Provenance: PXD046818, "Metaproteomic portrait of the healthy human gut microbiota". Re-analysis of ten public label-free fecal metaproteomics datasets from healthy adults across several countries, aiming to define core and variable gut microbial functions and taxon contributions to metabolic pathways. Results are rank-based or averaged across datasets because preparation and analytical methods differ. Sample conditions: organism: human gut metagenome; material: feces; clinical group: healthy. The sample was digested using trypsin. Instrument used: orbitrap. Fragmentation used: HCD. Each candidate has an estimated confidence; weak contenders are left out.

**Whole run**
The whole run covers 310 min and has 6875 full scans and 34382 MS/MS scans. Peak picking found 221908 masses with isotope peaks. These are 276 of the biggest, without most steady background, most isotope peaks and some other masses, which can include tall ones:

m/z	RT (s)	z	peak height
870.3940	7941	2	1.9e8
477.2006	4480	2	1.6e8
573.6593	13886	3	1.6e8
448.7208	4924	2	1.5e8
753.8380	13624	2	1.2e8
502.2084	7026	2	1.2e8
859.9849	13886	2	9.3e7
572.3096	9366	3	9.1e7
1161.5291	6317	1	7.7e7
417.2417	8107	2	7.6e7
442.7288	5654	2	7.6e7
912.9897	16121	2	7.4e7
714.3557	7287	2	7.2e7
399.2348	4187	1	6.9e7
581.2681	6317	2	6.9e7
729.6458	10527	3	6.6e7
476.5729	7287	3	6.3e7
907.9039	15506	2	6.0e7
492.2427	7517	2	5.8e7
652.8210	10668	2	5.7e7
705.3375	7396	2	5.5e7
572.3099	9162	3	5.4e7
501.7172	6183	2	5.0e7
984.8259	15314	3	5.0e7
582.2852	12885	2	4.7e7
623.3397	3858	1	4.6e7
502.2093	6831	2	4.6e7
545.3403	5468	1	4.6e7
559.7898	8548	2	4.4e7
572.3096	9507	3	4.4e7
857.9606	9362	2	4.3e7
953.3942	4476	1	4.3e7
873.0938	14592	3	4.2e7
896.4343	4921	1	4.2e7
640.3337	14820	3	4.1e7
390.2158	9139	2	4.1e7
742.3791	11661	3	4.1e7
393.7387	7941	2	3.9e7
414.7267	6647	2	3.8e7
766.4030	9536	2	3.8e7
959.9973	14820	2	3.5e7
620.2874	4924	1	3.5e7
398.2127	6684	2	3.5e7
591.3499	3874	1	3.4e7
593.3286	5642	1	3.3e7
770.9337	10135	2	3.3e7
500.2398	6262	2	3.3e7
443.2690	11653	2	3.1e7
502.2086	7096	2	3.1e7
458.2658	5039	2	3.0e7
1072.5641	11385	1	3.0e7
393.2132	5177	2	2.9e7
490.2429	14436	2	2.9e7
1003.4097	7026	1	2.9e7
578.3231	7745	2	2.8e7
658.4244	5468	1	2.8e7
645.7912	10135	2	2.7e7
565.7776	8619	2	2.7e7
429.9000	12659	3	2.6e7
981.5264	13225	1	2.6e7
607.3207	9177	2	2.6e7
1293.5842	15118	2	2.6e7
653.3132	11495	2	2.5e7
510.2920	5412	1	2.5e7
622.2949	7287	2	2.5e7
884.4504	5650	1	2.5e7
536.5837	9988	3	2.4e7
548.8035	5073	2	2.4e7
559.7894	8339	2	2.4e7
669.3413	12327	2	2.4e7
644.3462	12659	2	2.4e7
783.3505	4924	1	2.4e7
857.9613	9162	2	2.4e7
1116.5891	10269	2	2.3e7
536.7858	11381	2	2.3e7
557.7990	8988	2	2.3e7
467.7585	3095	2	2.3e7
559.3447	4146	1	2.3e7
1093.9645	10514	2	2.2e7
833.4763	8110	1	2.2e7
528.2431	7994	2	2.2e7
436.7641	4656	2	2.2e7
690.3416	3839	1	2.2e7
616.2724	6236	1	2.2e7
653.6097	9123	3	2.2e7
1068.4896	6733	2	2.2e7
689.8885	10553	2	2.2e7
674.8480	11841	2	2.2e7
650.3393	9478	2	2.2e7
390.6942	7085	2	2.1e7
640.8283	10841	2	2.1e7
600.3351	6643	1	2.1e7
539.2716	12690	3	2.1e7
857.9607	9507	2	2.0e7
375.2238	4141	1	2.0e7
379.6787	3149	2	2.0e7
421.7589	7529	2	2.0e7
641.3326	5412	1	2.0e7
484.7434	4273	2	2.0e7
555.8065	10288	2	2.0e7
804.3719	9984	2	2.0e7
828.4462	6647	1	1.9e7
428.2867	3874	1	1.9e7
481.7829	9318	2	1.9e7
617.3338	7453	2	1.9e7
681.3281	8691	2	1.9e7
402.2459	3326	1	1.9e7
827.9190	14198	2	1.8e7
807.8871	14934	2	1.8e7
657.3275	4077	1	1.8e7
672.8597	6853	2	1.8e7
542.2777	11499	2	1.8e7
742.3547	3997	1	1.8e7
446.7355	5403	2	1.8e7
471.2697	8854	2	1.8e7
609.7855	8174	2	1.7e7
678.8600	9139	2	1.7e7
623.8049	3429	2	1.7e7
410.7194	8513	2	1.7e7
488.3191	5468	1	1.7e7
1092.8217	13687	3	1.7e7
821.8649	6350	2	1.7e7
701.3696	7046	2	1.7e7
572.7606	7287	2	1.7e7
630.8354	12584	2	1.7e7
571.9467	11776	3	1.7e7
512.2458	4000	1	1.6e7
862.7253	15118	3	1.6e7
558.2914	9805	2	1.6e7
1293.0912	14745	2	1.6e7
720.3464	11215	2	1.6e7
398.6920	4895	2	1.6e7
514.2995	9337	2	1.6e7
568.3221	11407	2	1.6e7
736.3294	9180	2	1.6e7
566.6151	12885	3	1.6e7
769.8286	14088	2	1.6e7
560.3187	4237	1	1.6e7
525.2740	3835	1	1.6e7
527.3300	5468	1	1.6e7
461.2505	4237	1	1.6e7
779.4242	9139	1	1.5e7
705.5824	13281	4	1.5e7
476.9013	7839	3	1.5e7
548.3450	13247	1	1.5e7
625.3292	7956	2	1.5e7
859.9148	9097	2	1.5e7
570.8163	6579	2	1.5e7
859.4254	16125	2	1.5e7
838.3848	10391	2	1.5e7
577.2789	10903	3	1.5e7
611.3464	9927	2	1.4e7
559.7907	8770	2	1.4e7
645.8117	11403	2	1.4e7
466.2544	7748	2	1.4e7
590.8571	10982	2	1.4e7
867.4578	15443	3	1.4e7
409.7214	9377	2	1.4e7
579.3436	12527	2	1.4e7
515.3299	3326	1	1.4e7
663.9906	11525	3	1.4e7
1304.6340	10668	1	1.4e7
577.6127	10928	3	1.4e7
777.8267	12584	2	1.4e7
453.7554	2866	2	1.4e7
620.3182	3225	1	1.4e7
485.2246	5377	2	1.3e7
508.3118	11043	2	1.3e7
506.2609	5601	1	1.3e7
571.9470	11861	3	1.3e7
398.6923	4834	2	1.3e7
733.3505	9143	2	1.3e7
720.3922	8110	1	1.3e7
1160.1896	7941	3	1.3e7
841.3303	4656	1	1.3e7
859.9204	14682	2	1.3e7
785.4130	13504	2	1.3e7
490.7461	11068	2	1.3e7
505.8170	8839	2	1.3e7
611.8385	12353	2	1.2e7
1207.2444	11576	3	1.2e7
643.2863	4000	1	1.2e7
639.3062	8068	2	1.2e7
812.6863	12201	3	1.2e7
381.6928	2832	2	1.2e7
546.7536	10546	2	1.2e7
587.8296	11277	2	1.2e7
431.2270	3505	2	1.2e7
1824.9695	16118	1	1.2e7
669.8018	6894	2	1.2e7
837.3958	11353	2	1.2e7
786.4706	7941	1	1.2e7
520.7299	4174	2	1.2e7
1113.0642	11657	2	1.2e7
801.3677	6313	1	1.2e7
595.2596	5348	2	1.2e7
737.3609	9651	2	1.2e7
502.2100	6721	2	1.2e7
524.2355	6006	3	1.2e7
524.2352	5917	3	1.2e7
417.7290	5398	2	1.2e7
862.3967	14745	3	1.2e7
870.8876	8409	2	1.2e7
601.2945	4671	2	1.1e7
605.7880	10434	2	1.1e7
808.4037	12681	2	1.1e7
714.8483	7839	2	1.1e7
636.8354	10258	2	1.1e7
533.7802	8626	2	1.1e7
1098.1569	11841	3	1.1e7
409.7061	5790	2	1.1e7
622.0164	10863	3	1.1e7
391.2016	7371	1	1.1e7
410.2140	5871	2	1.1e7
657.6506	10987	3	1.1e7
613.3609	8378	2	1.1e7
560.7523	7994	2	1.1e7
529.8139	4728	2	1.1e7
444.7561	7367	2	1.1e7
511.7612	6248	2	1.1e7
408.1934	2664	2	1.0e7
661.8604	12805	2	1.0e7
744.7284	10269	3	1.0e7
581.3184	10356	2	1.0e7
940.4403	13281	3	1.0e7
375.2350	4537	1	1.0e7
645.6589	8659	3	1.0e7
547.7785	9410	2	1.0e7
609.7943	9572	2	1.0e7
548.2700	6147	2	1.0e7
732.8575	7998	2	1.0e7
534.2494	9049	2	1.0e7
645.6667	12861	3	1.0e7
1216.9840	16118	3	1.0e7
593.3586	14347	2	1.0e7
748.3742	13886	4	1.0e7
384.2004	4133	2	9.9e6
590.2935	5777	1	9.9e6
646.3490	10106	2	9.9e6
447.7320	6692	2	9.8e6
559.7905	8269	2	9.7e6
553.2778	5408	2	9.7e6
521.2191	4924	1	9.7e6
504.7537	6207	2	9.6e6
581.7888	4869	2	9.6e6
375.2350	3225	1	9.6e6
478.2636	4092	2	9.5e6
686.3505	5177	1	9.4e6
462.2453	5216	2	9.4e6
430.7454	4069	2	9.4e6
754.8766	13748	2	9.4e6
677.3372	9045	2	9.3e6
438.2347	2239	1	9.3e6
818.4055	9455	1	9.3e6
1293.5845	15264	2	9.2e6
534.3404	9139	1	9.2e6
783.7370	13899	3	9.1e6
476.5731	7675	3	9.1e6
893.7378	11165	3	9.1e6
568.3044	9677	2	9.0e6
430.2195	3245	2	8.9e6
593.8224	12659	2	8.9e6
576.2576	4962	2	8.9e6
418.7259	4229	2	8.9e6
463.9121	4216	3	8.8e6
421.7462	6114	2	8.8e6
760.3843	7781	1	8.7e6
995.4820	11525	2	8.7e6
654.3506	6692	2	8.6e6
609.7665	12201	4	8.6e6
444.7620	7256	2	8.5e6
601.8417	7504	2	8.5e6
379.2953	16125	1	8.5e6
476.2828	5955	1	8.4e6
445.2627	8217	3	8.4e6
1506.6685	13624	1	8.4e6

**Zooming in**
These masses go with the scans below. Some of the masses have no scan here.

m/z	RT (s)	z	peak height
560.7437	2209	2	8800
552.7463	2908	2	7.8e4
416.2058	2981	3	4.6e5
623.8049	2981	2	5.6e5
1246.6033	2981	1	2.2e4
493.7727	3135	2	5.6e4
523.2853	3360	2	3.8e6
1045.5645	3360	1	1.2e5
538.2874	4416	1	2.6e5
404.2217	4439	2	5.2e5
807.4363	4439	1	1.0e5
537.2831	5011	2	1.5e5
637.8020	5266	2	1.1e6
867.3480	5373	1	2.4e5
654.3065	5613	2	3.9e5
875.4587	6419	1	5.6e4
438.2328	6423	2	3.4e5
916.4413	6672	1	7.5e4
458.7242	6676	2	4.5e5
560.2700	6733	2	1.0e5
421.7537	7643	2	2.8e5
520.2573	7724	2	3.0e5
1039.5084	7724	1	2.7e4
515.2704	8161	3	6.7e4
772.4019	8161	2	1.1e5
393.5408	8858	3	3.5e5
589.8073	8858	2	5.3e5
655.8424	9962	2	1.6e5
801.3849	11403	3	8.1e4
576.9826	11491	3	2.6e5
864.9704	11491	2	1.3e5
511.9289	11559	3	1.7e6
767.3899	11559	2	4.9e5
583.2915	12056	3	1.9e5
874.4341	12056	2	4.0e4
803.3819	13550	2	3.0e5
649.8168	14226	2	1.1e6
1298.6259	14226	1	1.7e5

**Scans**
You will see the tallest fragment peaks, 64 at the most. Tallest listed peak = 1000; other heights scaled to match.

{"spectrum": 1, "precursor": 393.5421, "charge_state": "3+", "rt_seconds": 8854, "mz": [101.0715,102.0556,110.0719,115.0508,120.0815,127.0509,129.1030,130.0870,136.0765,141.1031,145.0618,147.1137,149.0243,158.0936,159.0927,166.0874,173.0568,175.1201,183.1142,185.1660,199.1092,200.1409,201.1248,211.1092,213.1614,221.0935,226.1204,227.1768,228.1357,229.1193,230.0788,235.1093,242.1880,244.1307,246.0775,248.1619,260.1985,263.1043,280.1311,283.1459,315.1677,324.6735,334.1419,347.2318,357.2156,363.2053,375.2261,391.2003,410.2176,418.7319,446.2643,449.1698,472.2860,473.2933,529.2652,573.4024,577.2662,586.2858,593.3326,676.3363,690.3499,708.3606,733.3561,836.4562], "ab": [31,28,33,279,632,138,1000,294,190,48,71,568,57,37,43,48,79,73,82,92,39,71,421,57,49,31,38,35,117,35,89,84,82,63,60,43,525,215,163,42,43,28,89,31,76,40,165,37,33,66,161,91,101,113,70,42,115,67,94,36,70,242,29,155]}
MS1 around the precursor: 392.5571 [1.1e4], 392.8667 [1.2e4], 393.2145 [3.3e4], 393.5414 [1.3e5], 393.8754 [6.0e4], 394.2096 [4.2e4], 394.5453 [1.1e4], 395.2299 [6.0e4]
What each peak is:
* 129.1030 = y1-18
* 120.0815 = imm(F)
* 147.1137 = y1
* 260.1985 = y2
* 201.1248 = internal DI-28
* 130.0870 = y1-17
* 115.0508 = b2
* 708.3606 = y6
* 263.1043 = internal DF
* 375.2261 = y3
* 446.2643 = y4
* 836.4562 = y7
* 593.3326 = y5
* 449.1698 = internal DFAD
* 230.0788 = b3
* 334.1419 = internal DFA
* 235.1093 = internal DF-28
* 242.1880 = y2-18
* 173.0568 = internal GD
* 357.2156 = y3-18
* 145.0618 = internal GD-28
* 690.3499 = y6-18
* 586.2858 = b6
* 418.7319 = y7(2+)
* 244.1307 = internal KD
* 391.2003 = internal KDF
* 229.1193 = internal DI
* 410.2176 = y7-17(2+)
* 733.3561 = b7
Interpretation: GGDIKDFADLK - confident

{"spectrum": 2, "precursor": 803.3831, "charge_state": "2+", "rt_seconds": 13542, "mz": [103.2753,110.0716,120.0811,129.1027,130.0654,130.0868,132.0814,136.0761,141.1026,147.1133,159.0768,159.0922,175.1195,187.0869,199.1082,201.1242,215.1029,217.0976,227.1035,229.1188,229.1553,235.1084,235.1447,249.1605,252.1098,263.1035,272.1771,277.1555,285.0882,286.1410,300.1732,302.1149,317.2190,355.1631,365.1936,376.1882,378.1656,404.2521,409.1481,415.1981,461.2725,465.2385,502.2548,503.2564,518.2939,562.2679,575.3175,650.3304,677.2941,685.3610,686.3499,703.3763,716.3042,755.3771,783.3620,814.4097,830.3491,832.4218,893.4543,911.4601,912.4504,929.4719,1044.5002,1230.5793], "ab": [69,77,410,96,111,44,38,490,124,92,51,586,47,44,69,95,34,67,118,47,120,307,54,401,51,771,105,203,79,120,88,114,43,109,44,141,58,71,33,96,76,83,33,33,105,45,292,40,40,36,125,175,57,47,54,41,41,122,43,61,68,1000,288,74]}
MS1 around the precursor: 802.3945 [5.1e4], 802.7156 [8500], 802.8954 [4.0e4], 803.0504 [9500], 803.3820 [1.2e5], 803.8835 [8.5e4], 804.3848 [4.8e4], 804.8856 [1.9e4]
What each peak is:
* 929.4719 = y10
* 263.1035 = b2
* 159.0922 = imm(W)
* 120.0811 = imm(F)
* 235.1084 = a2
* 575.3175 = y7
* 1044.5002 = y11
* 703.3763 = y8
* 376.1882 = b3
* 686.3499 = y8-17
* 832.4218 = y9
* 227.1035 = internal PE
* 302.1149 = internal WD
* 355.1631 = internal PEQ
* 272.1771 = internal LW-28
* 518.2939 = y6
* 415.1981 = internal DLW
* 129.1027 = y1-18
* 201.1242 = internal DL-28
* 147.1133 = y1
* 300.1732 = internal LW
* 465.2385 = y10(2+)
* 461.2725 = y5
* 1230.5793 = y12
* 404.2521 = y4
* 199.1082 = internal PE-28
* 912.4504 = y10-17
* 911.4601 = y10-18
* 229.1188 = internal DL
* 562.2679 = b4
* 130.0868 = y1-17
* 317.2190 = y3
* 814.4097 = y9-18
* 677.2941 = b5
* 685.3610 = y8-18
Interpretation: FDLWDPEQGGGSGLK - confident

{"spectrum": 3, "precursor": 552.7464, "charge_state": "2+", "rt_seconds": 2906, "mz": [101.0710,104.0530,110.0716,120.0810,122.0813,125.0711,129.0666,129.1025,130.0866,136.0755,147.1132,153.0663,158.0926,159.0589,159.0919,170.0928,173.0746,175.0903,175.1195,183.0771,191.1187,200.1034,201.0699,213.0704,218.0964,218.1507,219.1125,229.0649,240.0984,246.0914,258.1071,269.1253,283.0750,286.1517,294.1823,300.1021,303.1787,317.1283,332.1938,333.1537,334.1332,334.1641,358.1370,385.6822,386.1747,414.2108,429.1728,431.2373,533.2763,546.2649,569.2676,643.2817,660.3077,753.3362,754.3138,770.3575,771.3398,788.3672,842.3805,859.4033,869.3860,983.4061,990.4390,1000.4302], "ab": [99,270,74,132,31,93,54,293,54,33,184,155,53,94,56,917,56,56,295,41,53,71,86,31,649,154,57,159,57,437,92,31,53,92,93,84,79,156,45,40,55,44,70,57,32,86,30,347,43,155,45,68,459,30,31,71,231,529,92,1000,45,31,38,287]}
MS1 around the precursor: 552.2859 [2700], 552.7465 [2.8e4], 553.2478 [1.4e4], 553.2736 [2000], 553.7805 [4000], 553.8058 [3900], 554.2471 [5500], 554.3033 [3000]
What each peak is:
* 859.4033 = y7
* 218.0964 = a2
* 788.3672 = y6
* 660.3077 = y5
* 246.0914 = b2
* 431.2373 = y3
* 175.1195 = y1
* 104.0530 = imm(M)
* 771.3398 = y6-17
* 229.0649 = b2-17
* 317.1283 = b3
* 546.2649 = y4
* 101.0710 = imm(Q)
* 842.3805 = y7-17
* 286.1517 = y2-17
* 414.2108 = y3-17
* 300.1021 = b3-17
* 303.1787 = y2
* 770.3575 = y6-18
* 200.1034 = internal AQ
* 358.1370 = internal QND
* 643.2817 = y5-17
* 385.6822 = y6-18(2+)
* 158.0926 = y1-17
* 990.4390 = y8
* 386.1747 = y6-17(2+)
* 429.1728 = internal AQND
Interpretation: NMAQNDQQR - confident

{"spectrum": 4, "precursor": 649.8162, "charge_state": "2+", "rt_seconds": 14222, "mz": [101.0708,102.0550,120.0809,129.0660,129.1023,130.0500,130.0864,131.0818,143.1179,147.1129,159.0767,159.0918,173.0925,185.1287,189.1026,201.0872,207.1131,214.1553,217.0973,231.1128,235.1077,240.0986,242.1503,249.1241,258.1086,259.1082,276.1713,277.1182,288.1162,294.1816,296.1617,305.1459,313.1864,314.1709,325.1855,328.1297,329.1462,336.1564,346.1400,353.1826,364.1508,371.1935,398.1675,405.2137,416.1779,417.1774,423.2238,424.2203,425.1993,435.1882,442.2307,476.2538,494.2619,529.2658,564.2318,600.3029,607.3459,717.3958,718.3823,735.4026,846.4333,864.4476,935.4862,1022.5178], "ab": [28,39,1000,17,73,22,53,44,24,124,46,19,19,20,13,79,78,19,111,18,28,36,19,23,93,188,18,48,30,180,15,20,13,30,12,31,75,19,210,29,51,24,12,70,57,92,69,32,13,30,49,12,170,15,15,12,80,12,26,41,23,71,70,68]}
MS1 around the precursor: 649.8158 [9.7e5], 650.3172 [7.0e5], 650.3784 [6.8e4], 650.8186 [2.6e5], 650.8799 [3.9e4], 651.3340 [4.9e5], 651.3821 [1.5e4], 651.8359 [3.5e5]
What each peak is:
* 120.0809 = imm(F)
* 346.1400 = b3-18
* 259.1082 = b2-18
* 294.1816 = y2
* 494.2619 = y4
* 147.1129 = y1
* 217.0973 = internal FS-18
* 258.1086 = internal EQ
* 417.1774 = b4-18
* 607.3459 = y5
* 201.0872 = internal AE
* 207.1131 = internal FS-28
* 329.1462 = internal AEQ
* 129.1023 = y1-18
* 864.4476 = y7
* 935.4862 = y8
* 405.2137 = y3-18
* 423.2238 = y3
* 1022.5178 = y9
* 416.1779 = internal SAEQ
* 130.0864 = y1-17
* 364.1508 = b3
* 442.2307 = internal AEQI
* 277.1182 = b2
* 159.0767 = internal SA
* 131.0818 = internal SA-28
* 735.4026 = y6
* 102.0550 = a1
* 240.0986 = internal EQ-18
* 314.1709 = internal IAE
* 435.1882 = b4
* 353.1826 = internal EQI-18
* 101.0708 = imm(Q)
* 235.1077 = internal FS
* 718.3823 = y6-17
* 371.1935 = internal EQI
* 249.1241 = a2
* 846.4333 = y7-18
* 130.0500 = b1
* 185.1287 = internal IA
* 336.1564 = a3
* 214.1553 = internal QI-28
* 242.1503 = internal QI
* 173.0925 = internal AE-28
* 276.1713 = y2-18
* 564.2318 = b5
* 296.1617 = internal IAE-18
* 313.1864 = internal QIA
* 717.3958 = y6-18
* 476.2538 = y4-18
Interpretation: [Acetyl]-SFSAEQIAEFK - confident

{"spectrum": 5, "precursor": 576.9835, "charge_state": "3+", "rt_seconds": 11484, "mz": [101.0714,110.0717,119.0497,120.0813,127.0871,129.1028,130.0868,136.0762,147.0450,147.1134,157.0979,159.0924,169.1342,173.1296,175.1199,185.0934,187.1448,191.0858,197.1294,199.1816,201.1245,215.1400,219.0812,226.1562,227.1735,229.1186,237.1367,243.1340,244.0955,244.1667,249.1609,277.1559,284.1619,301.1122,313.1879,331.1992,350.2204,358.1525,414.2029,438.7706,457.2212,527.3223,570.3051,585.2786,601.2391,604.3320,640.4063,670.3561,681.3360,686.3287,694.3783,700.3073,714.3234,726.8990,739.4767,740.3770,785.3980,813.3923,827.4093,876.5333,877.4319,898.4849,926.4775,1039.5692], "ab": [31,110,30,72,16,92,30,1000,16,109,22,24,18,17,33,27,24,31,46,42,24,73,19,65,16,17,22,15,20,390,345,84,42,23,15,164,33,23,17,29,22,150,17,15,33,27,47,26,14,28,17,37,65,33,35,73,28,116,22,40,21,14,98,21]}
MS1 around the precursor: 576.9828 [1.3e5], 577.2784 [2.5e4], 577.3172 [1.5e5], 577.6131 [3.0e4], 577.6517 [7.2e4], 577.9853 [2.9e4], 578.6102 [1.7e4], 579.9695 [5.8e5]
What each peak is:
* 136.0762 = imm(Y)
* 244.1667 = y2
* 249.1609 = a2
* 331.1992 = y3
* 527.3223 = y5
* 110.0717 = imm(H)
* 147.1134 = y1
* 129.1028 = y1-18
* 277.1559 = b2
* 226.1562 = y2-18
* 640.4063 = y6
* 197.1294 = internal PV
* 284.1619 = internal PVS
* 876.5333 = y8
* 739.4767 = y7
* 726.8990 = y13(2+)
* 350.2204 = internal HVI
* 101.0714 = imm(Q)
* 130.0868 = y1-17
* 438.7706 = y8(2+)
* 185.0934 = internal SP
* 604.3320 = y11-17(2+)
* 670.3561 = y12(2+)
* 201.1245 = internal LD-28
* 358.1525 = internal GYH
* 157.0979 = y3-18(2+)
* 237.1367 = internal HV
* 457.2212 = internal GYHV
* 244.0955 = internal DQ
* 169.1342 = internal PV-28
* 229.1186 = internal LD
* 414.2029 = internal LDQG
* 313.1879 = y3-18
Interpretation: YLLDQGYHVIPVSPK - confident

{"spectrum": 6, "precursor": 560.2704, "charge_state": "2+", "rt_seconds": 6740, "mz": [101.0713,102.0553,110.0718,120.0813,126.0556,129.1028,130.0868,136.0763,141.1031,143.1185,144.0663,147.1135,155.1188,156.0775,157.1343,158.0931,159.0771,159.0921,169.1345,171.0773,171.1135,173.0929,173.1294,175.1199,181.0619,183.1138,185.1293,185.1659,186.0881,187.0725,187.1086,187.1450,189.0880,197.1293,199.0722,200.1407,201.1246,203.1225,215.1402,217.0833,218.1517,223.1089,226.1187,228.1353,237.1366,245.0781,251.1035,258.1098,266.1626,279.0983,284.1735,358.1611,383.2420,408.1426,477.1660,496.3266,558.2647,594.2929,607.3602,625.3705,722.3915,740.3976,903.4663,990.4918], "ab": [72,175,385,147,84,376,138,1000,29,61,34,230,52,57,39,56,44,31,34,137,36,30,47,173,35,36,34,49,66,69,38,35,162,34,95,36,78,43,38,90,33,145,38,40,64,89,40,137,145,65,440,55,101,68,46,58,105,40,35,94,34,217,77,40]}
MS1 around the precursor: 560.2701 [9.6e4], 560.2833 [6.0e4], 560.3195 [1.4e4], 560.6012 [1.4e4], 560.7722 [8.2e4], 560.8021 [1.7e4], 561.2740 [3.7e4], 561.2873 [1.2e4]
What each peak is:
* 136.0763 = imm(Y)
* 284.1735 = y2
* 110.0718 = imm(H)
* 129.1028 = y1-18
* 147.1135 = y1
* 740.3976 = y6
* 102.0553 = a1
* 189.0880 = a2
* 266.1626 = y2-18
* 223.1089 = internal SY-28
* 130.0868 = y1-17
* 383.2420 = y3
* 199.0722 = b2-18
* 625.3705 = y5
* 217.0833 = b2
* 245.0781 = internal DE
* 903.4663 = y7
* 408.1426 = internal YDE
* 279.0983 = internal YD
* 237.1366 = internal VH
* 496.3266 = y4
* 358.1611 = internal DEL
* 477.1660 = b4-18
* 251.1035 = internal SY
* 990.4918 = y8
* 607.3602 = y5-18
* 722.3915 = y6-18
Interpretation: ESYDELVHK - confident

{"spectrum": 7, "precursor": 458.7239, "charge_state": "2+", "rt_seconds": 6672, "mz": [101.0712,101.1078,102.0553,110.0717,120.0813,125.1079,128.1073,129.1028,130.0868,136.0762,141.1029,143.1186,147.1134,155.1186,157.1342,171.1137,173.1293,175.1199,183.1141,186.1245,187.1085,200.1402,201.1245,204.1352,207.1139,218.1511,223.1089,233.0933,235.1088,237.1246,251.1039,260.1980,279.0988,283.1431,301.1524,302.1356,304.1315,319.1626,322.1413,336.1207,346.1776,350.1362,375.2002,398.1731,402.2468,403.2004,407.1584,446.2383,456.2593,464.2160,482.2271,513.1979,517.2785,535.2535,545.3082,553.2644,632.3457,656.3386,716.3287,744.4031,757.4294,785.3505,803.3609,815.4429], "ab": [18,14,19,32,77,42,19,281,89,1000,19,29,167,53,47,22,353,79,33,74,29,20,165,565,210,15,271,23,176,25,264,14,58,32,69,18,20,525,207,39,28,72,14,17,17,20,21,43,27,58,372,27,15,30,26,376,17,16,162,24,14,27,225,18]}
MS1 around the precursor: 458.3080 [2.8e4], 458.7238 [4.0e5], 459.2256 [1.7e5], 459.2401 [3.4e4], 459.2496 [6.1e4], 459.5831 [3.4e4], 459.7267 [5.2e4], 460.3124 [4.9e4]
What each peak is:
* 136.0762 = imm(Y)
* 204.1352 = y2
* 319.1626 = y3
* 553.2644 = y5
* 482.2271 = y4
* 173.1293 = a2
* 129.1028 = y1-18
* 223.1089 = internal SY-28
* 251.1039 = internal SY
* 803.3609 = y7
* 207.1139 = internal YA-28
* 322.1413 = internal SYA
* 235.1088 = internal YA
* 147.1134 = y1
* 201.1245 = b2
* 716.3287 = y6
* 130.0868 = y1-17
* 186.1245 = y2-18
* 350.1362 = internal AYD
* 301.1524 = y3-18
* 279.0988 = internal YD
* 464.2160 = y4-18
* 336.1207 = internal YDG
* 183.1141 = b2-18
* 535.2535 = y5-18
* 187.1085 = y2-17
* 346.1776 = b3-18
* 785.3505 = y7-18
* 513.1979 = internal YAYD
* 233.0933 = internal SY-18
* 407.1584 = internal AYDG
* 304.1315 = internal SYA-18
* 302.1356 = y3-17
* 398.1731 = internal YAY
* 101.1078 = imm(K)
Interpretation: LSYAYDGK - confident
Another precursor seems to contribute: KSTPFAAQVAAER (3+), giving y1 175.1199, y3 375.2002, y4 446.2383, y5 545.3082, b6 632.3457, y7 744.4031, y8 815.4429

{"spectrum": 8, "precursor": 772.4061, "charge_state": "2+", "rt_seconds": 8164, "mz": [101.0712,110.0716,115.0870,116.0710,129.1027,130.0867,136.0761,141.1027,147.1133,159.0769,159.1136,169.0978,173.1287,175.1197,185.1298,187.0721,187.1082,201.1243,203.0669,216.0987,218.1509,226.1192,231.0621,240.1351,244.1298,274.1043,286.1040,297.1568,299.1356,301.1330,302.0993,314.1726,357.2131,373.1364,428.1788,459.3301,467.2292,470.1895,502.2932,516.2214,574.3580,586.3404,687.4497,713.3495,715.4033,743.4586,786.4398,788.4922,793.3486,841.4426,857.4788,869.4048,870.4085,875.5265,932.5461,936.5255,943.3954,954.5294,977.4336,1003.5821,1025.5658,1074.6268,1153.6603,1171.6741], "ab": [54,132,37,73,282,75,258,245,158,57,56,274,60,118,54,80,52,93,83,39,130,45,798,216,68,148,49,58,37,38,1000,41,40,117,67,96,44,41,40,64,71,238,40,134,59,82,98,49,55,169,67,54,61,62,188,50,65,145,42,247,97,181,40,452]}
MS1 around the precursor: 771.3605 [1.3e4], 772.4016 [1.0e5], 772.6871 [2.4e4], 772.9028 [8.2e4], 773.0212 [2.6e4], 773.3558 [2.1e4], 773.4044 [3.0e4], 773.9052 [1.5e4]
What each peak is:
* 302.0993 = b3
* 231.0621 = b2
* 1171.6741 = y12
* 129.1027 = y1-18
* 169.0978 = internal AP
* 1003.5821 = y10
* 141.1027 = internal AP-28
* 586.3404 = y12(2+)
* 240.1351 = internal AAP
* 932.5461 = y9
* 1074.6268 = y11
* 147.1133 = y1
* 274.1043 = a3
* 218.1509 = y2
* 373.1364 = b4
* 459.3301 = y4
* 201.1243 = y2-17
* 203.0669 = a2
* 187.0721 = internal DA
* 130.0867 = y1-17
* 574.3580 = y5
* 244.1298 = internal DK
* 875.5265 = y8
* 297.1568 = internal PAAG
* 159.0769 = internal DA-28
* 185.1298 = internal IA
* 788.4922 = y7
* 470.1895 = b5
* 502.2932 = y10(2+)
* 1153.6603 = y12-18
* 357.2131 = internal LDK
* 687.4497 = y6
* 216.0987 = internal AGS
Interpretation: DDAAPAAGSTLDKIAK - confident

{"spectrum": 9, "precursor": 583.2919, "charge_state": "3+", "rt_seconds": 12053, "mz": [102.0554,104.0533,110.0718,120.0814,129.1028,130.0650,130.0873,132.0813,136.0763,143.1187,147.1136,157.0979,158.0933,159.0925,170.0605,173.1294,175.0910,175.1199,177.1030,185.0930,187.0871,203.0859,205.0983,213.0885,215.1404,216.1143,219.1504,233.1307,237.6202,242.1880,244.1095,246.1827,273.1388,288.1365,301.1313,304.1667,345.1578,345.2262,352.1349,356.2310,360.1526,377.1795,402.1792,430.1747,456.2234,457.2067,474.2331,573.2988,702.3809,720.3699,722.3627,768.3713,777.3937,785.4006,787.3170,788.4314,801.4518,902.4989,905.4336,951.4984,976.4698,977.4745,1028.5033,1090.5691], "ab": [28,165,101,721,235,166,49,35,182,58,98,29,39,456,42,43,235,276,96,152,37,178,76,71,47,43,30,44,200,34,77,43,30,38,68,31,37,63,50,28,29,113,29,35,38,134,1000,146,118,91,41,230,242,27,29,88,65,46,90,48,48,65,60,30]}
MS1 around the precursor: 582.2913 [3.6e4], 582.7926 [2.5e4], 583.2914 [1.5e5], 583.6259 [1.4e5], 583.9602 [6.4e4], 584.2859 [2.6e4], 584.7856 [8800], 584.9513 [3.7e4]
What each peak is:
* 474.2331 = y4
* 120.0814 = imm(F)
* 159.0925 = imm(W)
* 175.1199 = y1
* 777.3937 = y7
* 768.3713 = b7-17
* 237.6202 = y4(2+)
* 185.0930 = internal PS
* 573.2988 = y5
* 457.2067 = y4-17
* 377.1795 = y3
* 177.1030 = internal GF-28
* 720.3699 = y6
* 244.1095 = internal WG
* 205.0983 = internal GF
* 301.1313 = internal NW
* 1028.5033 = b9
* 216.1143 = internal WG-28
* 158.0933 = y1-17
* 456.2234 = y4-18
* 430.1747 = internal WGEG
* 242.1880 = b2
* 304.1667 = internal GFV
* 360.1526 = y3-17
* 157.0979 = internal PS-28
* 356.2310 = b3
* 102.0554 = imm(E)
* 785.4006 = b7
Interpretation: LKNWGEGWGFVPSDR - confident

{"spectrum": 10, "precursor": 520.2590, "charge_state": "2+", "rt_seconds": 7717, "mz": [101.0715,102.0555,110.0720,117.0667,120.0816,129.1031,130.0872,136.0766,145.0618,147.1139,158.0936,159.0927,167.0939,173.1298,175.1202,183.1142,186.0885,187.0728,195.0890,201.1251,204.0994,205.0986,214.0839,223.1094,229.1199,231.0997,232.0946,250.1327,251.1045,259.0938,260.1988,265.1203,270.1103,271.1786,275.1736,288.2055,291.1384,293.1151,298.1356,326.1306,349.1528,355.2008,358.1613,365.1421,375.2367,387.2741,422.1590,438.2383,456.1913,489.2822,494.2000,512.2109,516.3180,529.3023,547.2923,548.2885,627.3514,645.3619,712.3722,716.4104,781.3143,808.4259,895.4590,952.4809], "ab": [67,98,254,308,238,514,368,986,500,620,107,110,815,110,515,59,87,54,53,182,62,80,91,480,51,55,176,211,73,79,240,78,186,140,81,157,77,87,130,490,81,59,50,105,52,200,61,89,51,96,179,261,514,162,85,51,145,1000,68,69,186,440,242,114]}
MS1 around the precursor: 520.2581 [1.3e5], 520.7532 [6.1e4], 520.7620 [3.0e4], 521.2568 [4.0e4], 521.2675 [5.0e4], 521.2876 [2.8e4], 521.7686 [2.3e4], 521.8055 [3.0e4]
What each peak is:
* 645.3619 = y5
* 136.0766 = imm(Y)
* 175.1202 = y1
* 516.3180 = y4
* 145.0618 = b2
* 223.1094 = internal SY-28
* 808.4259 = y6
* 117.0667 = a2
* 895.4590 = y7
* 387.2741 = y3
* 201.1251 = internal EV-28
* 232.0946 = b3
* 288.2055 = y2
* 627.3514 = y5-18
* 271.1786 = y2-17
* 952.4809 = y8
* 158.0936 = y1-17
* 102.0555 = imm(E)
* 214.0839 = b3-18
* 293.1151 = internal YE
* 259.0938 = internal EE
* 265.1203 = internal YE-28
* 251.1045 = internal SY
* 204.0994 = a3
* 422.1590 = internal YEE
* 231.0997 = internal EE-28
* 229.1199 = internal EV
* 358.1613 = internal EEV
Interpretation: SGSYEEVLR - confident

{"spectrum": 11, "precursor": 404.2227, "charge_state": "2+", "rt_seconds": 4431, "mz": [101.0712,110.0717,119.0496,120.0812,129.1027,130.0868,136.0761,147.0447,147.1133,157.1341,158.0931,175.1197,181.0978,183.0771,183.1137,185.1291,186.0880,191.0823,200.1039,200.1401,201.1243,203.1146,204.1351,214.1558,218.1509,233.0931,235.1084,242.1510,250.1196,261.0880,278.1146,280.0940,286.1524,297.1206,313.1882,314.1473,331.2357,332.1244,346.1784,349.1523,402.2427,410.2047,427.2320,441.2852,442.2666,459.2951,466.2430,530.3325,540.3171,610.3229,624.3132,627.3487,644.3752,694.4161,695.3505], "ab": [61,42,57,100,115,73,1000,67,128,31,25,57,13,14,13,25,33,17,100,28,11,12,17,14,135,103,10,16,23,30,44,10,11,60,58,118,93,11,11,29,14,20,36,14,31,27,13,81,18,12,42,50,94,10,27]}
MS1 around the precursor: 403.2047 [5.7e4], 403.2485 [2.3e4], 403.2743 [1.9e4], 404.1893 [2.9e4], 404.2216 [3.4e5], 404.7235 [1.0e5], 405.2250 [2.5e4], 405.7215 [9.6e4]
What each peak is:
* 136.0761 = imm(Y)
* 218.1509 = y2
* 147.1133 = y1
* 314.1473 = internal NAQ
* 129.1027 = y1-18
* 200.1039 = internal AQ
* 644.3752 = y6
* 331.2357 = y3
* 530.3325 = y5
* 130.0868 = y1-17
* 101.0712 = imm(Q)
* 313.1882 = internal AQL
* 627.3487 = y6-17
* 278.1146 = b2
* 427.2320 = internal NAQL
* 186.0880 = internal NA
* 157.1341 = internal LA-28
* 442.2666 = y4-17
* 261.0880 = b2-17
* 349.1523 = b3
* 200.1401 = y2-18
* 459.2951 = y4
* 158.0931 = internal NA-28
* 185.1291 = internal LA
* 250.1196 = a2
* 242.1510 = internal QL
* 441.2852 = y4-18
* 214.1558 = internal QL-28
* 332.1244 = b3-17
* 201.1243 = y2-17
Interpretation: YNAQLAK - confident

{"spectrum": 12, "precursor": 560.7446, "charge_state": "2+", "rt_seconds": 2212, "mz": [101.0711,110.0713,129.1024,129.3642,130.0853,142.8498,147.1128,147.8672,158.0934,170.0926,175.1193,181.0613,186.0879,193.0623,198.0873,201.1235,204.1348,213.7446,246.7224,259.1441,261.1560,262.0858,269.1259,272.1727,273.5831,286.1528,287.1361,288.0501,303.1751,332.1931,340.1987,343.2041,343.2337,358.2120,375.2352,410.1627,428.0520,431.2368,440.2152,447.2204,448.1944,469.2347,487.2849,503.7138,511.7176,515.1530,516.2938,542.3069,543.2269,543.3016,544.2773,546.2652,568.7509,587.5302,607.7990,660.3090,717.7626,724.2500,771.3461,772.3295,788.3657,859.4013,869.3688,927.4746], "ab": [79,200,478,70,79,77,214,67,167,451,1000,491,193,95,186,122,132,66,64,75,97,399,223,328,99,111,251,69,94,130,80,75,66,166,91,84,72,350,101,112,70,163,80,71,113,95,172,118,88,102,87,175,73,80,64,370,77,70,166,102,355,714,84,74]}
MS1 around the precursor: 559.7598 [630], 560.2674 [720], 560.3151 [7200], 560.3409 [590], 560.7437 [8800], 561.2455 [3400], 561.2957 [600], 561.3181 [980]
Against scan 3, the neutral mass is about 16.00 Da heavier. The peaks in common include scan 3's y1, y2, y3, y4, y5, y6 and y7. Shifted by that mass: that scan's b2 to 262.0858.
What each peak is:
* 175.1193 = y1
* 859.4013 = y7
* 262.0858 = b2
* 660.3090 = y5
* 788.3657 = y6
* 431.2368 = y3
* 269.1259 = b3-64
* 198.0873 = b2-64
* 546.2652 = y4
* 158.0934 = y1-17
* 771.3461 = y6-17
* 286.1528 = y2-17
* 303.1751 = y2
* 101.0711 = imm(Q)
Interpretation: NM[Oxidation]AQNDQQR - confident

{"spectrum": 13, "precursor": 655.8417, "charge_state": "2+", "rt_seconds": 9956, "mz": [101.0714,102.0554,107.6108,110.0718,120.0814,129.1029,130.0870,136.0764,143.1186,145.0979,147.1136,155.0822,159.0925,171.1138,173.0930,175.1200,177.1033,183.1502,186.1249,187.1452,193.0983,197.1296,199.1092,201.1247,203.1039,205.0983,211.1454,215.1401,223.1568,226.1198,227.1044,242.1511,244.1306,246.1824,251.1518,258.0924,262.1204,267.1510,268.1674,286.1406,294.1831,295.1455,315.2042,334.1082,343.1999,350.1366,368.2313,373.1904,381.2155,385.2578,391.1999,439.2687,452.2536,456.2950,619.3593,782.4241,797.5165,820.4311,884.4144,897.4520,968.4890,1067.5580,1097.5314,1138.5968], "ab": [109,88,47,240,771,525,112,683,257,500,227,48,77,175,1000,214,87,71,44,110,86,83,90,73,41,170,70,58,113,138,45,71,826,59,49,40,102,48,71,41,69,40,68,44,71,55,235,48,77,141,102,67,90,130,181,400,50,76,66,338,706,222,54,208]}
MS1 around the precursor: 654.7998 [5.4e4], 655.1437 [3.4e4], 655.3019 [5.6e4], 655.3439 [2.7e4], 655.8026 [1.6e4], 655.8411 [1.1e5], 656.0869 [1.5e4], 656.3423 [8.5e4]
What each peak is:
* 173.0930 = b2
* 244.1306 = b3
* 968.4890 = y8
* 136.0764 = imm(Y)
* 145.0979 = a2
* 782.4241 = y6
* 897.4520 = y7
* 143.1186 = internal AV-28
* 368.2313 = y3-17
* 1067.5580 = y9
* 175.1200 = y1
* 1138.5968 = y10
* 619.3593 = y5
* 171.1138 = internal AV
* 385.2578 = y3
* 226.1198 = b3-18
* 456.2950 = y4
* 343.1999 = b4
* 242.1511 = internal AAV
* 183.1502 = internal PI-28
* 211.1454 = internal PI
* 315.2042 = a4
* 439.2687 = y4-17
* 350.1366 = internal ADY
* 155.0822 = b2-18
* 286.1406 = internal VAD
Interpretation: TAAVADYYAPIR - confident

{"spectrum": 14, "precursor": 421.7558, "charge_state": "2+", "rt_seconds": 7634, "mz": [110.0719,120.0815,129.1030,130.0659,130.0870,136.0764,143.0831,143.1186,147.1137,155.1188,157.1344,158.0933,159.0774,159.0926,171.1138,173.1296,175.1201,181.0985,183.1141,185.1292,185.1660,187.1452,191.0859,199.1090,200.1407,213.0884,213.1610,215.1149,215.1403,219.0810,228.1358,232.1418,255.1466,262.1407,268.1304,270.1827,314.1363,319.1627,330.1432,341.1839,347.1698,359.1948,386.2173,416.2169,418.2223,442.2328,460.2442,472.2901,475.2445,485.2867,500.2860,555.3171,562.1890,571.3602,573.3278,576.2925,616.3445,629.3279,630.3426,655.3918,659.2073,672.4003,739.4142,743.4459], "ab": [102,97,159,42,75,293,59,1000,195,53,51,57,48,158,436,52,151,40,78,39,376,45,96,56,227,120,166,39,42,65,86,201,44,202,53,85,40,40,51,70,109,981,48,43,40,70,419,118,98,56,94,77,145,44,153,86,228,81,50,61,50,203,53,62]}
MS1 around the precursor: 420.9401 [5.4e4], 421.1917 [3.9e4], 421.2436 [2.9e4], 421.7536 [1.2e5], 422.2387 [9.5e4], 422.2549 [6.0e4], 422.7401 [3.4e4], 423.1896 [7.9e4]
What each peak is: no ion series assigned
Interpretation: unassigned

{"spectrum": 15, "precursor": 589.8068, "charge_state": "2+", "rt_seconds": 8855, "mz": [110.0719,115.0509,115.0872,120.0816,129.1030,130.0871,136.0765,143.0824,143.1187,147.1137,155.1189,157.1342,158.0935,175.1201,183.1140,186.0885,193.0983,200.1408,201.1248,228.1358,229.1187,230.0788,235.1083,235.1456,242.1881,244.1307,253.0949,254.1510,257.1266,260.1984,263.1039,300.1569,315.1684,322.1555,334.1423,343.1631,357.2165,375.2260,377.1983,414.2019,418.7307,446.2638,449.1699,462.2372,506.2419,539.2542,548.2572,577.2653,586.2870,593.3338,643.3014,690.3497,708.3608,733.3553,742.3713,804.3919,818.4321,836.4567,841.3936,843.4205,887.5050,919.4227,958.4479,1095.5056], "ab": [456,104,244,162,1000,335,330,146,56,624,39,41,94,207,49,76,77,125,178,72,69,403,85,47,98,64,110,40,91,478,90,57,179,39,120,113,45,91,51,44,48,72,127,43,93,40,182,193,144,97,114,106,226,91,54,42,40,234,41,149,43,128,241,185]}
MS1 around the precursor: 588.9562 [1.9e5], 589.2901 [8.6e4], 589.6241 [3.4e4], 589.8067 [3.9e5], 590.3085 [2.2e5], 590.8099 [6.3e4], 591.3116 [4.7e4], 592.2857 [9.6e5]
Same neutral mass as scan 1, at another charge and at about the same time. Recurring here: scan 1's y1, y2, y3, y4, y5, y6, y7 and y7(2+).
What each peak is:
* 129.1030 = y1-18
* 147.1137 = y1
* 260.1984 = y2
* 230.0788 = b3
* 130.0871 = y1-17
* 836.4567 = y7
* 708.3608 = y6
* 315.1684 = a4
* 120.0816 = imm(F)
* 586.2870 = b6
* 919.4227 = b9
* 449.1699 = internal DFAD
* 334.1423 = internal DFA
* 343.1631 = b4
* 690.3497 = y6-18
* 115.0509 = b2
* 242.1881 = y2-18
* 593.3338 = y5
* 375.2260 = y3
* 733.3553 = b7
* 446.2638 = y4
* 300.1569 = internal ADL
* 418.7307 = y7(2+)
* 357.2165 = y3-18
* 462.2372 = internal KDFA
* 804.3919 = b8
Interpretation: GGDIKDFADLK - confident

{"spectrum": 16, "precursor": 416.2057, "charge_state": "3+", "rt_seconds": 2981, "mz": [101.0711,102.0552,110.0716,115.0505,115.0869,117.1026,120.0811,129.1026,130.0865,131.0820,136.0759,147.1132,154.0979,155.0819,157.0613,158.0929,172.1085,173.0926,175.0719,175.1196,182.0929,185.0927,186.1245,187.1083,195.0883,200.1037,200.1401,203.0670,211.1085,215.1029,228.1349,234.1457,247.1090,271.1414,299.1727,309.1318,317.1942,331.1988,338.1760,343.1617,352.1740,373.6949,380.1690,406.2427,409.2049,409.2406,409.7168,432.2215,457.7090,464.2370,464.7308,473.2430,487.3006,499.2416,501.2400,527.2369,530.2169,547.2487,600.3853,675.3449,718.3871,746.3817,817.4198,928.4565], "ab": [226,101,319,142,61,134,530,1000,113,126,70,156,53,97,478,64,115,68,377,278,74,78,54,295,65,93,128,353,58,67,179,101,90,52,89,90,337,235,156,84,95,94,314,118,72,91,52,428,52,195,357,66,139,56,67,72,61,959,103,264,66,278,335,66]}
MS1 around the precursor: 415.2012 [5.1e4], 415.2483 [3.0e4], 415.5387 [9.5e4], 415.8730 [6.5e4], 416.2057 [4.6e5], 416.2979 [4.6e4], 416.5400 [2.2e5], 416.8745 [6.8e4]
What each peak is:
* 547.2487 = y5
* 432.2215 = y4
* 175.0719 = a2
* 464.7308 = y9-17(2+)
* 203.0670 = b2
* 317.1942 = y3
* 817.4198 = y8
* 187.1083 = internal DV-28
* 175.1196 = y1
* 746.3817 = y7
* 675.3449 = y6
* 101.0711 = imm(Q)
* 464.2370 = y9-18(2+)
* 228.1349 = internal VQ
* 338.1760 = y6(2+)
* 200.1401 = internal AK
* 172.1085 = internal QA-28
* 373.6949 = y7(2+)
* 200.1037 = internal QA
* 299.1727 = internal VQA
* 343.1617 = internal DVQ
* 215.1029 = internal DV
* 928.4565 = y9-17
* 473.2430 = y9(2+)
* 158.0929 = y1-17
* 530.2169 = y5-17
* 271.1414 = internal QAA
Interpretation: SDVQAAKDDAAR - confident

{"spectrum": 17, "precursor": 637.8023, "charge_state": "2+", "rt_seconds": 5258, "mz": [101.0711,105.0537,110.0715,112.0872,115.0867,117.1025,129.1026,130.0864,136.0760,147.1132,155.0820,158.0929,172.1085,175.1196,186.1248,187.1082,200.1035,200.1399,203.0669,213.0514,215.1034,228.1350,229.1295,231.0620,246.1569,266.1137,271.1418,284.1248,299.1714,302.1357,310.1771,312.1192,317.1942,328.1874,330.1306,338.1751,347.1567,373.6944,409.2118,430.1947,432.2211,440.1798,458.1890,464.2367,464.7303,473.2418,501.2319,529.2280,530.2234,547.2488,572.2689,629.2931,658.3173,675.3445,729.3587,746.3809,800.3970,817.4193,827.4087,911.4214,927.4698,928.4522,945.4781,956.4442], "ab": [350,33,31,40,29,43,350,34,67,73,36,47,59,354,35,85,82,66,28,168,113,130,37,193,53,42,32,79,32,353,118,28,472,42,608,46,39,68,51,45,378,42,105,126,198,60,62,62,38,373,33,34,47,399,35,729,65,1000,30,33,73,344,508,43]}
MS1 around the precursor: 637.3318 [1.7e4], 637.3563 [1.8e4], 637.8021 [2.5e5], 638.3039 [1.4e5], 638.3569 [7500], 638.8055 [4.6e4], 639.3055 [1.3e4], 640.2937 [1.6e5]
Relative to scan 16, the neutral mass is about 27.99 Da heavier. Recurring here: that scan's y4, y5, y6, y6(2+), y7, y7(2+), y8 and y9(2+). Shifted by that mass: scan 16's b2 to 231.0620.
What each peak is:
* 817.4193 = y8
* 746.3809 = y7
* 330.1306 = b3
* 945.4781 = y9
* 317.1942 = y3
* 675.3445 = y6
* 432.2211 = y4
* 547.2488 = y5
* 175.1196 = y1
* 302.1357 = a3
* 101.0711 = imm(Q)
* 928.4522 = y9-17
* 464.7303 = y9-17(2+)
* 231.0620 = b2
* 213.0514 = b2-18
* 228.1350 = internal VQ
* 464.2367 = y9-18(2+)
* 215.1034 = internal DV
* 458.1890 = b4
* 187.1082 = internal DV-28
* 200.1035 = internal QA
* 927.4698 = y9-18
* 373.6944 = y7(2+)
* 200.1399 = internal AK
* 800.3970 = y8-17
* 529.2280 = b5
* 501.2319 = a5
* 473.2418 = y9(2+)
* 172.1085 = internal QA-28
* 246.1569 = y2
* 409.2118 = y8(2+)
* 158.0929 = y1-17
* 658.3173 = y6-17
* 338.1751 = y6(2+)
* 430.1947 = a4
* 440.1798 = b4-18
* 112.0872 = imm(R-17)
* 530.2234 = y5-17
* 229.1295 = y2-17
* 729.3587 = y7-17
* 629.2931 = precursor-17(2+)
* 271.1418 = internal QAA
* 299.1714 = internal VQA
* 203.0669 = a2
* 312.1192 = b3-18
Interpretation: [Formyl]-SDVQAAKDDAAR - fairly confident

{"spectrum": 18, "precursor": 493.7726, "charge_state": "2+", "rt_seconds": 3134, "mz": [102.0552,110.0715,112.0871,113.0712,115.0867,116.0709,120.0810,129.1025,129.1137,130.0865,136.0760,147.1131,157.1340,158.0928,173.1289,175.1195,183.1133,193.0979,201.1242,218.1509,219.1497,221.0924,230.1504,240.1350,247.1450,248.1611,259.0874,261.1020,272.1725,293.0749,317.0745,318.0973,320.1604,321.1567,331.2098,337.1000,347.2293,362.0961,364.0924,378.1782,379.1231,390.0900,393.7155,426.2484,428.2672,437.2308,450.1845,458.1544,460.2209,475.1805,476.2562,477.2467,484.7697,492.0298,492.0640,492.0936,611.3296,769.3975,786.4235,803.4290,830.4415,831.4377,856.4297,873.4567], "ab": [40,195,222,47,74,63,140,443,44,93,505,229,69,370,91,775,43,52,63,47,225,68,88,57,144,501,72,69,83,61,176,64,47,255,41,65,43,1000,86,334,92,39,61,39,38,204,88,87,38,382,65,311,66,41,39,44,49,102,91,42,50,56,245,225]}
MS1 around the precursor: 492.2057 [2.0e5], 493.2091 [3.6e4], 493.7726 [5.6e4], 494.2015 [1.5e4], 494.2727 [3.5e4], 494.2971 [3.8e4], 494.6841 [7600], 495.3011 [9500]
What each peak is:
* 175.1195 = y1
* 158.0928 = y1-17
* 856.4297 = y8-17
* 873.4567 = y8
* 112.0871 = imm(R-17)
* 437.2308 = y8(2+)
* 769.3975 = y7-17
* 786.4235 = y7
* 173.1289 = a2
* 230.1504 = a3
* 272.1725 = y2
* 484.7697 = precursor-18(2+)
* 201.1242 = b2
* 393.7155 = y7(2+)
* 240.1350 = b3-18
* 611.3296 = y5-17
* 129.1137 = imm(R)
* 183.1133 = b2-18
* 102.0552 = imm(E)
Interpretation: ISGTAERPR - confident

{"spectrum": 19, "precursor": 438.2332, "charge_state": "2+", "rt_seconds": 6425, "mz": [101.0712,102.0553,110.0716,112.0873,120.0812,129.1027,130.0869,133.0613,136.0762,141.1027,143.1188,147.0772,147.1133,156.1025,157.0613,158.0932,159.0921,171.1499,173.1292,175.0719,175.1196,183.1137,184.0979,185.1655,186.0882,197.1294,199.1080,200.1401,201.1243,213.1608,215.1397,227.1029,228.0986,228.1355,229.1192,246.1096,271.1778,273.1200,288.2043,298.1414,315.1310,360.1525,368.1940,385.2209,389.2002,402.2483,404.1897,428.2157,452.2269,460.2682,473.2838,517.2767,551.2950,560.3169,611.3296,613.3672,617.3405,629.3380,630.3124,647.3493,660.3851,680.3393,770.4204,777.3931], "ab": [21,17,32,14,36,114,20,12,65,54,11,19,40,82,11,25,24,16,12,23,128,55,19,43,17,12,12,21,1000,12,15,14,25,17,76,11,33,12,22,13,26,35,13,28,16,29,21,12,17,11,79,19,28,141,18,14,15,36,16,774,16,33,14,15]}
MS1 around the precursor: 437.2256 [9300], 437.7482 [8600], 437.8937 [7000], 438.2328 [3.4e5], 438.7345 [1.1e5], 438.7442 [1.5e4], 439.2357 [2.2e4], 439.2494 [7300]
What each peak is:
* 201.1243 = a2
* 647.3493 = y6
* 560.3169 = y5
* 175.1196 = y1
* 473.2838 = y4
* 229.1192 = b2
* 629.3380 = y6-18
* 360.1525 = internal SSAN
* 271.1778 = y2-17
* 402.2483 = y3
* 385.2209 = y3-17
* 158.0932 = y1-17
* 228.0986 = internal SSA-18
* 175.0719 = internal SS
* 288.2043 = y2
* 200.1401 = internal NL-28
* 147.0772 = internal SS-28
* 186.0882 = internal AN
* 228.1355 = internal NL
* 112.0873 = imm(R-17)
* 298.1414 = b3-18
* 273.1200 = internal SAN
* 246.1096 = internal SSA
* 157.0613 = internal SS-18
Interpretation: DISSANLR - fairly confident

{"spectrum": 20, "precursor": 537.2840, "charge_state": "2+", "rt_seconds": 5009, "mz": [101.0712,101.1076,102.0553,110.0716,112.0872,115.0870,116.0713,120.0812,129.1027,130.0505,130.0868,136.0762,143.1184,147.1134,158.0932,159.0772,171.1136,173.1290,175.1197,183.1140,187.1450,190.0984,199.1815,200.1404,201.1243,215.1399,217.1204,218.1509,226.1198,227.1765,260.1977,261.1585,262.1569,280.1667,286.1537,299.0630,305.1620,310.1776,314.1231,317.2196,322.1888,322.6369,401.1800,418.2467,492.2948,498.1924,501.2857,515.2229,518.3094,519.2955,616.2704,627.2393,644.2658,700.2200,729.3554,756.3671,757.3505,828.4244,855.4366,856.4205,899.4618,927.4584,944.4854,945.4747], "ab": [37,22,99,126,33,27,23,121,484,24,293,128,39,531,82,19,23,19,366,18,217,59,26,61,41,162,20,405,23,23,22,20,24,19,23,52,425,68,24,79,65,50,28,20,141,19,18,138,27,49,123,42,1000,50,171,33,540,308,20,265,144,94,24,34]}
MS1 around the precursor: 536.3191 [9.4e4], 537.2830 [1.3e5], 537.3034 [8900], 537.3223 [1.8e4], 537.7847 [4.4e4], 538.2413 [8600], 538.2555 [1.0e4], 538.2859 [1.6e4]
What each peak is:
* 644.2658 = b5
* 757.3505 = b6
* 147.1134 = y1
* 129.1027 = y1-18
* 218.1509 = y2
* 828.4244 = a7
* 130.0868 = y1-17
* 856.4205 = b7
* 729.3554 = a6
* 899.4618 = a8
* 515.2229 = b4
* 616.2704 = a5
* 102.0553 = a1
* 927.4584 = b8
* 317.2196 = y3
* 200.1404 = y2-18
* 322.6369 = b5(2+)
* 627.2393 = b5-17
* 201.1243 = y2-17
* 143.1184 = internal VA-28
* 112.0872 = imm(R-17)
* 401.1800 = b3
* 314.1231 = b5-17(2+)
* 130.0505 = b1
* 171.1136 = internal VA
* 286.1537 = b2
* 101.1076 = imm(K)
* 498.1924 = b4-17
Interpretation: [Formyl]-TRDNEIVAK - leaning; else T[Formyl]RDNEIVAK - doubtful
Same sequence; the site is what is uncertain.

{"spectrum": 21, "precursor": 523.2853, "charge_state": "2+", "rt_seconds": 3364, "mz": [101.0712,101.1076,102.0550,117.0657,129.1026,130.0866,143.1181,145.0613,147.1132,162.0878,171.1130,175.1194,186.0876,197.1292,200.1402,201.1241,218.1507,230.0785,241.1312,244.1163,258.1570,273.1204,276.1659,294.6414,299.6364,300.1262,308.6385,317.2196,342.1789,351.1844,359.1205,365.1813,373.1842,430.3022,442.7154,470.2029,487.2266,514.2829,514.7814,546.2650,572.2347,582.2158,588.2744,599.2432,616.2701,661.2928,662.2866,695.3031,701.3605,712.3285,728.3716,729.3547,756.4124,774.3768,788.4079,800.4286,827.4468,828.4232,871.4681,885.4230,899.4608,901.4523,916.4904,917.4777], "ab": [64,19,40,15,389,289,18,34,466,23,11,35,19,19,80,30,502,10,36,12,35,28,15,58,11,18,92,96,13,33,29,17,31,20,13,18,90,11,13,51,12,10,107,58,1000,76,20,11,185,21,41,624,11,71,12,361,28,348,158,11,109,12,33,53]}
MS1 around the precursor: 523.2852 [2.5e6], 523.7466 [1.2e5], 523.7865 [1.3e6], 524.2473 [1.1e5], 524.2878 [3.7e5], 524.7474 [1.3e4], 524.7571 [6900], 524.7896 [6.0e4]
What each peak is:
* 616.2701 = b5
* 729.3547 = b6
* 218.1507 = y2
* 147.1132 = y1
* 129.1026 = y1-18
* 800.4286 = a7
* 828.4232 = b7
* 130.0866 = y1-17
* 701.3605 = a6
* 871.4681 = a8
* 899.4608 = b8
* 588.2744 = a5
* 317.2196 = y3
* 308.6385 = b5(2+)
* 487.2266 = b4
* 200.1402 = y2-18
* 599.2432 = b5-17
* 102.0550 = imm(E)
* 241.1312 = b2-17
* 258.1570 = b2
* 373.1842 = b3
* 201.1241 = y2-17
* 359.1205 = internal DNE
* 712.3285 = b6-17
* 430.3022 = y4
* 101.1076 = imm(K)
* 470.2029 = b4-17
* 143.1181 = internal VA-28
* 300.1262 = b5-17(2+)
* 365.1813 = b6(2+)
* 514.7814 = precursor-18(2+) M+1
* 244.1163 = b4(2+)
* 171.1130 = internal VA
* 299.6364 = b5-18(2+)
* 514.2829 = precursor-18(2+)
* 230.0785 = internal DN
Interpretation: TRDNEIVAK - confident

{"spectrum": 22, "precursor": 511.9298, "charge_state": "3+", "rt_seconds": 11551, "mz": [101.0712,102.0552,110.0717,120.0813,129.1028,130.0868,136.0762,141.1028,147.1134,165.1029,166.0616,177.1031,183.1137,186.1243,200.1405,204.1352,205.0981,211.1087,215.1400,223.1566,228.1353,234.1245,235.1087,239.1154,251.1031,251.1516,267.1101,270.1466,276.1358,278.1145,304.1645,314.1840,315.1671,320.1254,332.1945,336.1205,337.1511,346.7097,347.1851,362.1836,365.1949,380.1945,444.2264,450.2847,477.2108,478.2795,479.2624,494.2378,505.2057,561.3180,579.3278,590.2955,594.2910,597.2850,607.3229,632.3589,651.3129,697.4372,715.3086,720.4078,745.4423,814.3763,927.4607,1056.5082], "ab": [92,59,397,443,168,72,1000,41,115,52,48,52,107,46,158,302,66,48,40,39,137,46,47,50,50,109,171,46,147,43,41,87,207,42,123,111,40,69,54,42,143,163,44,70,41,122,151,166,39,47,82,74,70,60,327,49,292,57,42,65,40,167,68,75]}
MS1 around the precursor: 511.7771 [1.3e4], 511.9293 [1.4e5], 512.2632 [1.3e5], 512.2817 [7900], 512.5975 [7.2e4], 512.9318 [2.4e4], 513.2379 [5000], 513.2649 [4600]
What each peak is:
* 136.0762 = imm(Y)
* 120.0813 = imm(F)
* 110.0717 = imm(H)
* 607.3229 = b5
* 204.1352 = y2
* 651.3129 = y6
* 315.1671 = y3-17
* 267.1101 = internal HE
* 129.1028 = y1-18
* 814.3763 = y7
* 494.2378 = internal NLHE
* 380.1945 = internal LHE
* 200.1405 = a2
* 479.2624 = y4
* 276.1358 = internal FQ
* 365.1949 = internal NLH
* 228.1353 = b2
* 332.1945 = y3
* 478.2795 = b4
* 147.1134 = y1
* 336.1205 = internal YGD
* 251.1516 = internal LH
* 101.0712 = imm(Q)
* 314.1840 = y3-18
* 579.3278 = a5
* 1056.5082 = y9
* 590.2955 = b5-17
* 130.0868 = y1-17
* 450.2847 = a4
* 594.2910 = y5
* 927.4607 = y8
* 720.4078 = b6
* 597.2850 = y10(2+)
* 102.0552 = imm(E)
* 239.1154 = internal HE-28
* 211.1087 = b2-17
* 186.1243 = y2-18
* 320.1254 = internal GDF
* 362.1836 = internal LHE-18
* 304.1645 = b5(2+)
* 223.1566 = internal LH-28
Interpretation: LNLHEIYGDFQGK - confident

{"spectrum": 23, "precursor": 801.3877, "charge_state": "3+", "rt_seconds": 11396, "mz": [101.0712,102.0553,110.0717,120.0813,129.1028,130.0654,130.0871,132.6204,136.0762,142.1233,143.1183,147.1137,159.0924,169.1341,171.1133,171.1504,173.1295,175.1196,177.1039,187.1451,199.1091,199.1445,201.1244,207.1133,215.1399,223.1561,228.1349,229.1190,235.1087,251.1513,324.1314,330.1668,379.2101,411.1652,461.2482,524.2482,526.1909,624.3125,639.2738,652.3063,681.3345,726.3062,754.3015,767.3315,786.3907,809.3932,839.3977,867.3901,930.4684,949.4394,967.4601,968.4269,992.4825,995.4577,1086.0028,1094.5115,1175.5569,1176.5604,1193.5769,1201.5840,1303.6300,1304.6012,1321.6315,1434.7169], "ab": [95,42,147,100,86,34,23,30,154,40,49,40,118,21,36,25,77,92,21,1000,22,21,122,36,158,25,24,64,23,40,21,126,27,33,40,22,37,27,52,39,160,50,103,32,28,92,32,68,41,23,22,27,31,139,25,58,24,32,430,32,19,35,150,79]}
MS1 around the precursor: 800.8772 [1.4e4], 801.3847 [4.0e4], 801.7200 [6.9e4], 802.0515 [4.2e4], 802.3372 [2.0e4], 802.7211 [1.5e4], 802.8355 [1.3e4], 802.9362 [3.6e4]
What each peak is:
* 187.1451 = a2
* 1193.5769 = y10
* 681.3345 = y6
* 215.1399 = b2
* 136.0762 = imm(Y)
* 1321.6315 = y11
* 110.0717 = imm(H)
* 330.1668 = b3
* 201.1244 = internal ID-28
* 159.0924 = imm(W)
* 101.0712 = imm(Q)
* 809.3932 = y7
* 175.1196 = y1
* 1434.7169 = y12
* 229.1190 = internal ID
* 1094.5115 = y19(2+)
* 102.0553 = imm(E)
* 461.2482 = y4
* 251.1513 = internal HL
* 171.1133 = internal PT-28
* 1304.6012 = y11-17
* 411.1652 = internal SGEH
* 1176.5604 = y10-18 M+1
* 1201.5840 = precursor(2+)
* 786.3907 = y13(2+)
* 624.3125 = y5
* 379.2101 = internal HLQ
* 968.4269 = b9
* 223.1561 = internal HL-28
* 1086.0028 = y19-17(2+)
* 1175.5569 = y10-18
* 199.1091 = internal PT
* 324.1314 = internal GEH
* 1303.6300 = y11-18
Interpretation: TIDLDSGEHLQPTWQGYGQTR - confident

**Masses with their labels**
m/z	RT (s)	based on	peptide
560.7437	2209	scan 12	NM[Oxidation]AQNDQQR
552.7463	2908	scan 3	NMAQNDQQR
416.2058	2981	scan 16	SDVQAAKDDAAR
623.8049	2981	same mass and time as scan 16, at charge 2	SDVQAAKDDAAR
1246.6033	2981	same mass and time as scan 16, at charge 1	SDVQAAKDDAAR
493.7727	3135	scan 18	ISGTAERPR
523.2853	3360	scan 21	TRDNEIVAK
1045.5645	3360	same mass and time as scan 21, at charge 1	TRDNEIVAK
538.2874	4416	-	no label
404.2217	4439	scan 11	YNAQLAK
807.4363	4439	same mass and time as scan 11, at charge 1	YNAQLAK
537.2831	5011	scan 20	[Formyl]-TRDNEIVAK (site uncertain)
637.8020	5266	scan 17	[Formyl]-SDVQAAKDDAAR
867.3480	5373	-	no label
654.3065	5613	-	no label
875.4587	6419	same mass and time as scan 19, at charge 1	DISSANLR
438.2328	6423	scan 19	DISSANLR
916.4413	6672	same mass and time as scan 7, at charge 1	LSYAYDGK
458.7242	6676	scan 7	LSYAYDGK
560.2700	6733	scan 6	ESYDELVHK
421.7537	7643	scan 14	no label
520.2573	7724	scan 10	SGSYEEVLR
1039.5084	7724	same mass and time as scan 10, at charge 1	SGSYEEVLR
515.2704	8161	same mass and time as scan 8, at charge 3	DDAAPAAGSTLDKIAK
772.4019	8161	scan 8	DDAAPAAGSTLDKIAK
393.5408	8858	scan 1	GGDIKDFADLK
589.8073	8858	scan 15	GGDIKDFADLK
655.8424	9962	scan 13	TAAVADYYAPIR
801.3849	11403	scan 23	TIDLDSGEHLQPTWQGYGQTR
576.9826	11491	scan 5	YLLDQGYHVIPVSPK
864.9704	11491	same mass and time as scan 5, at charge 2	YLLDQGYHVIPVSPK
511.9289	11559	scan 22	LNLHEIYGDFQGK
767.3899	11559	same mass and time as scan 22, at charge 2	LNLHEIYGDFQGK
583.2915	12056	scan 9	LKNWGEGWGFVPSDR
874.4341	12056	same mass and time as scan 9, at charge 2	LKNWGEGWGFVPSDR
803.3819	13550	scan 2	FDLWDPEQGGGSGLK
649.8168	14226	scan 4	[Acetyl]-SFSAEQIAEFK
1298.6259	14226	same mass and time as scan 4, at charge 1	[Acetyl]-SFSAEQIAEFK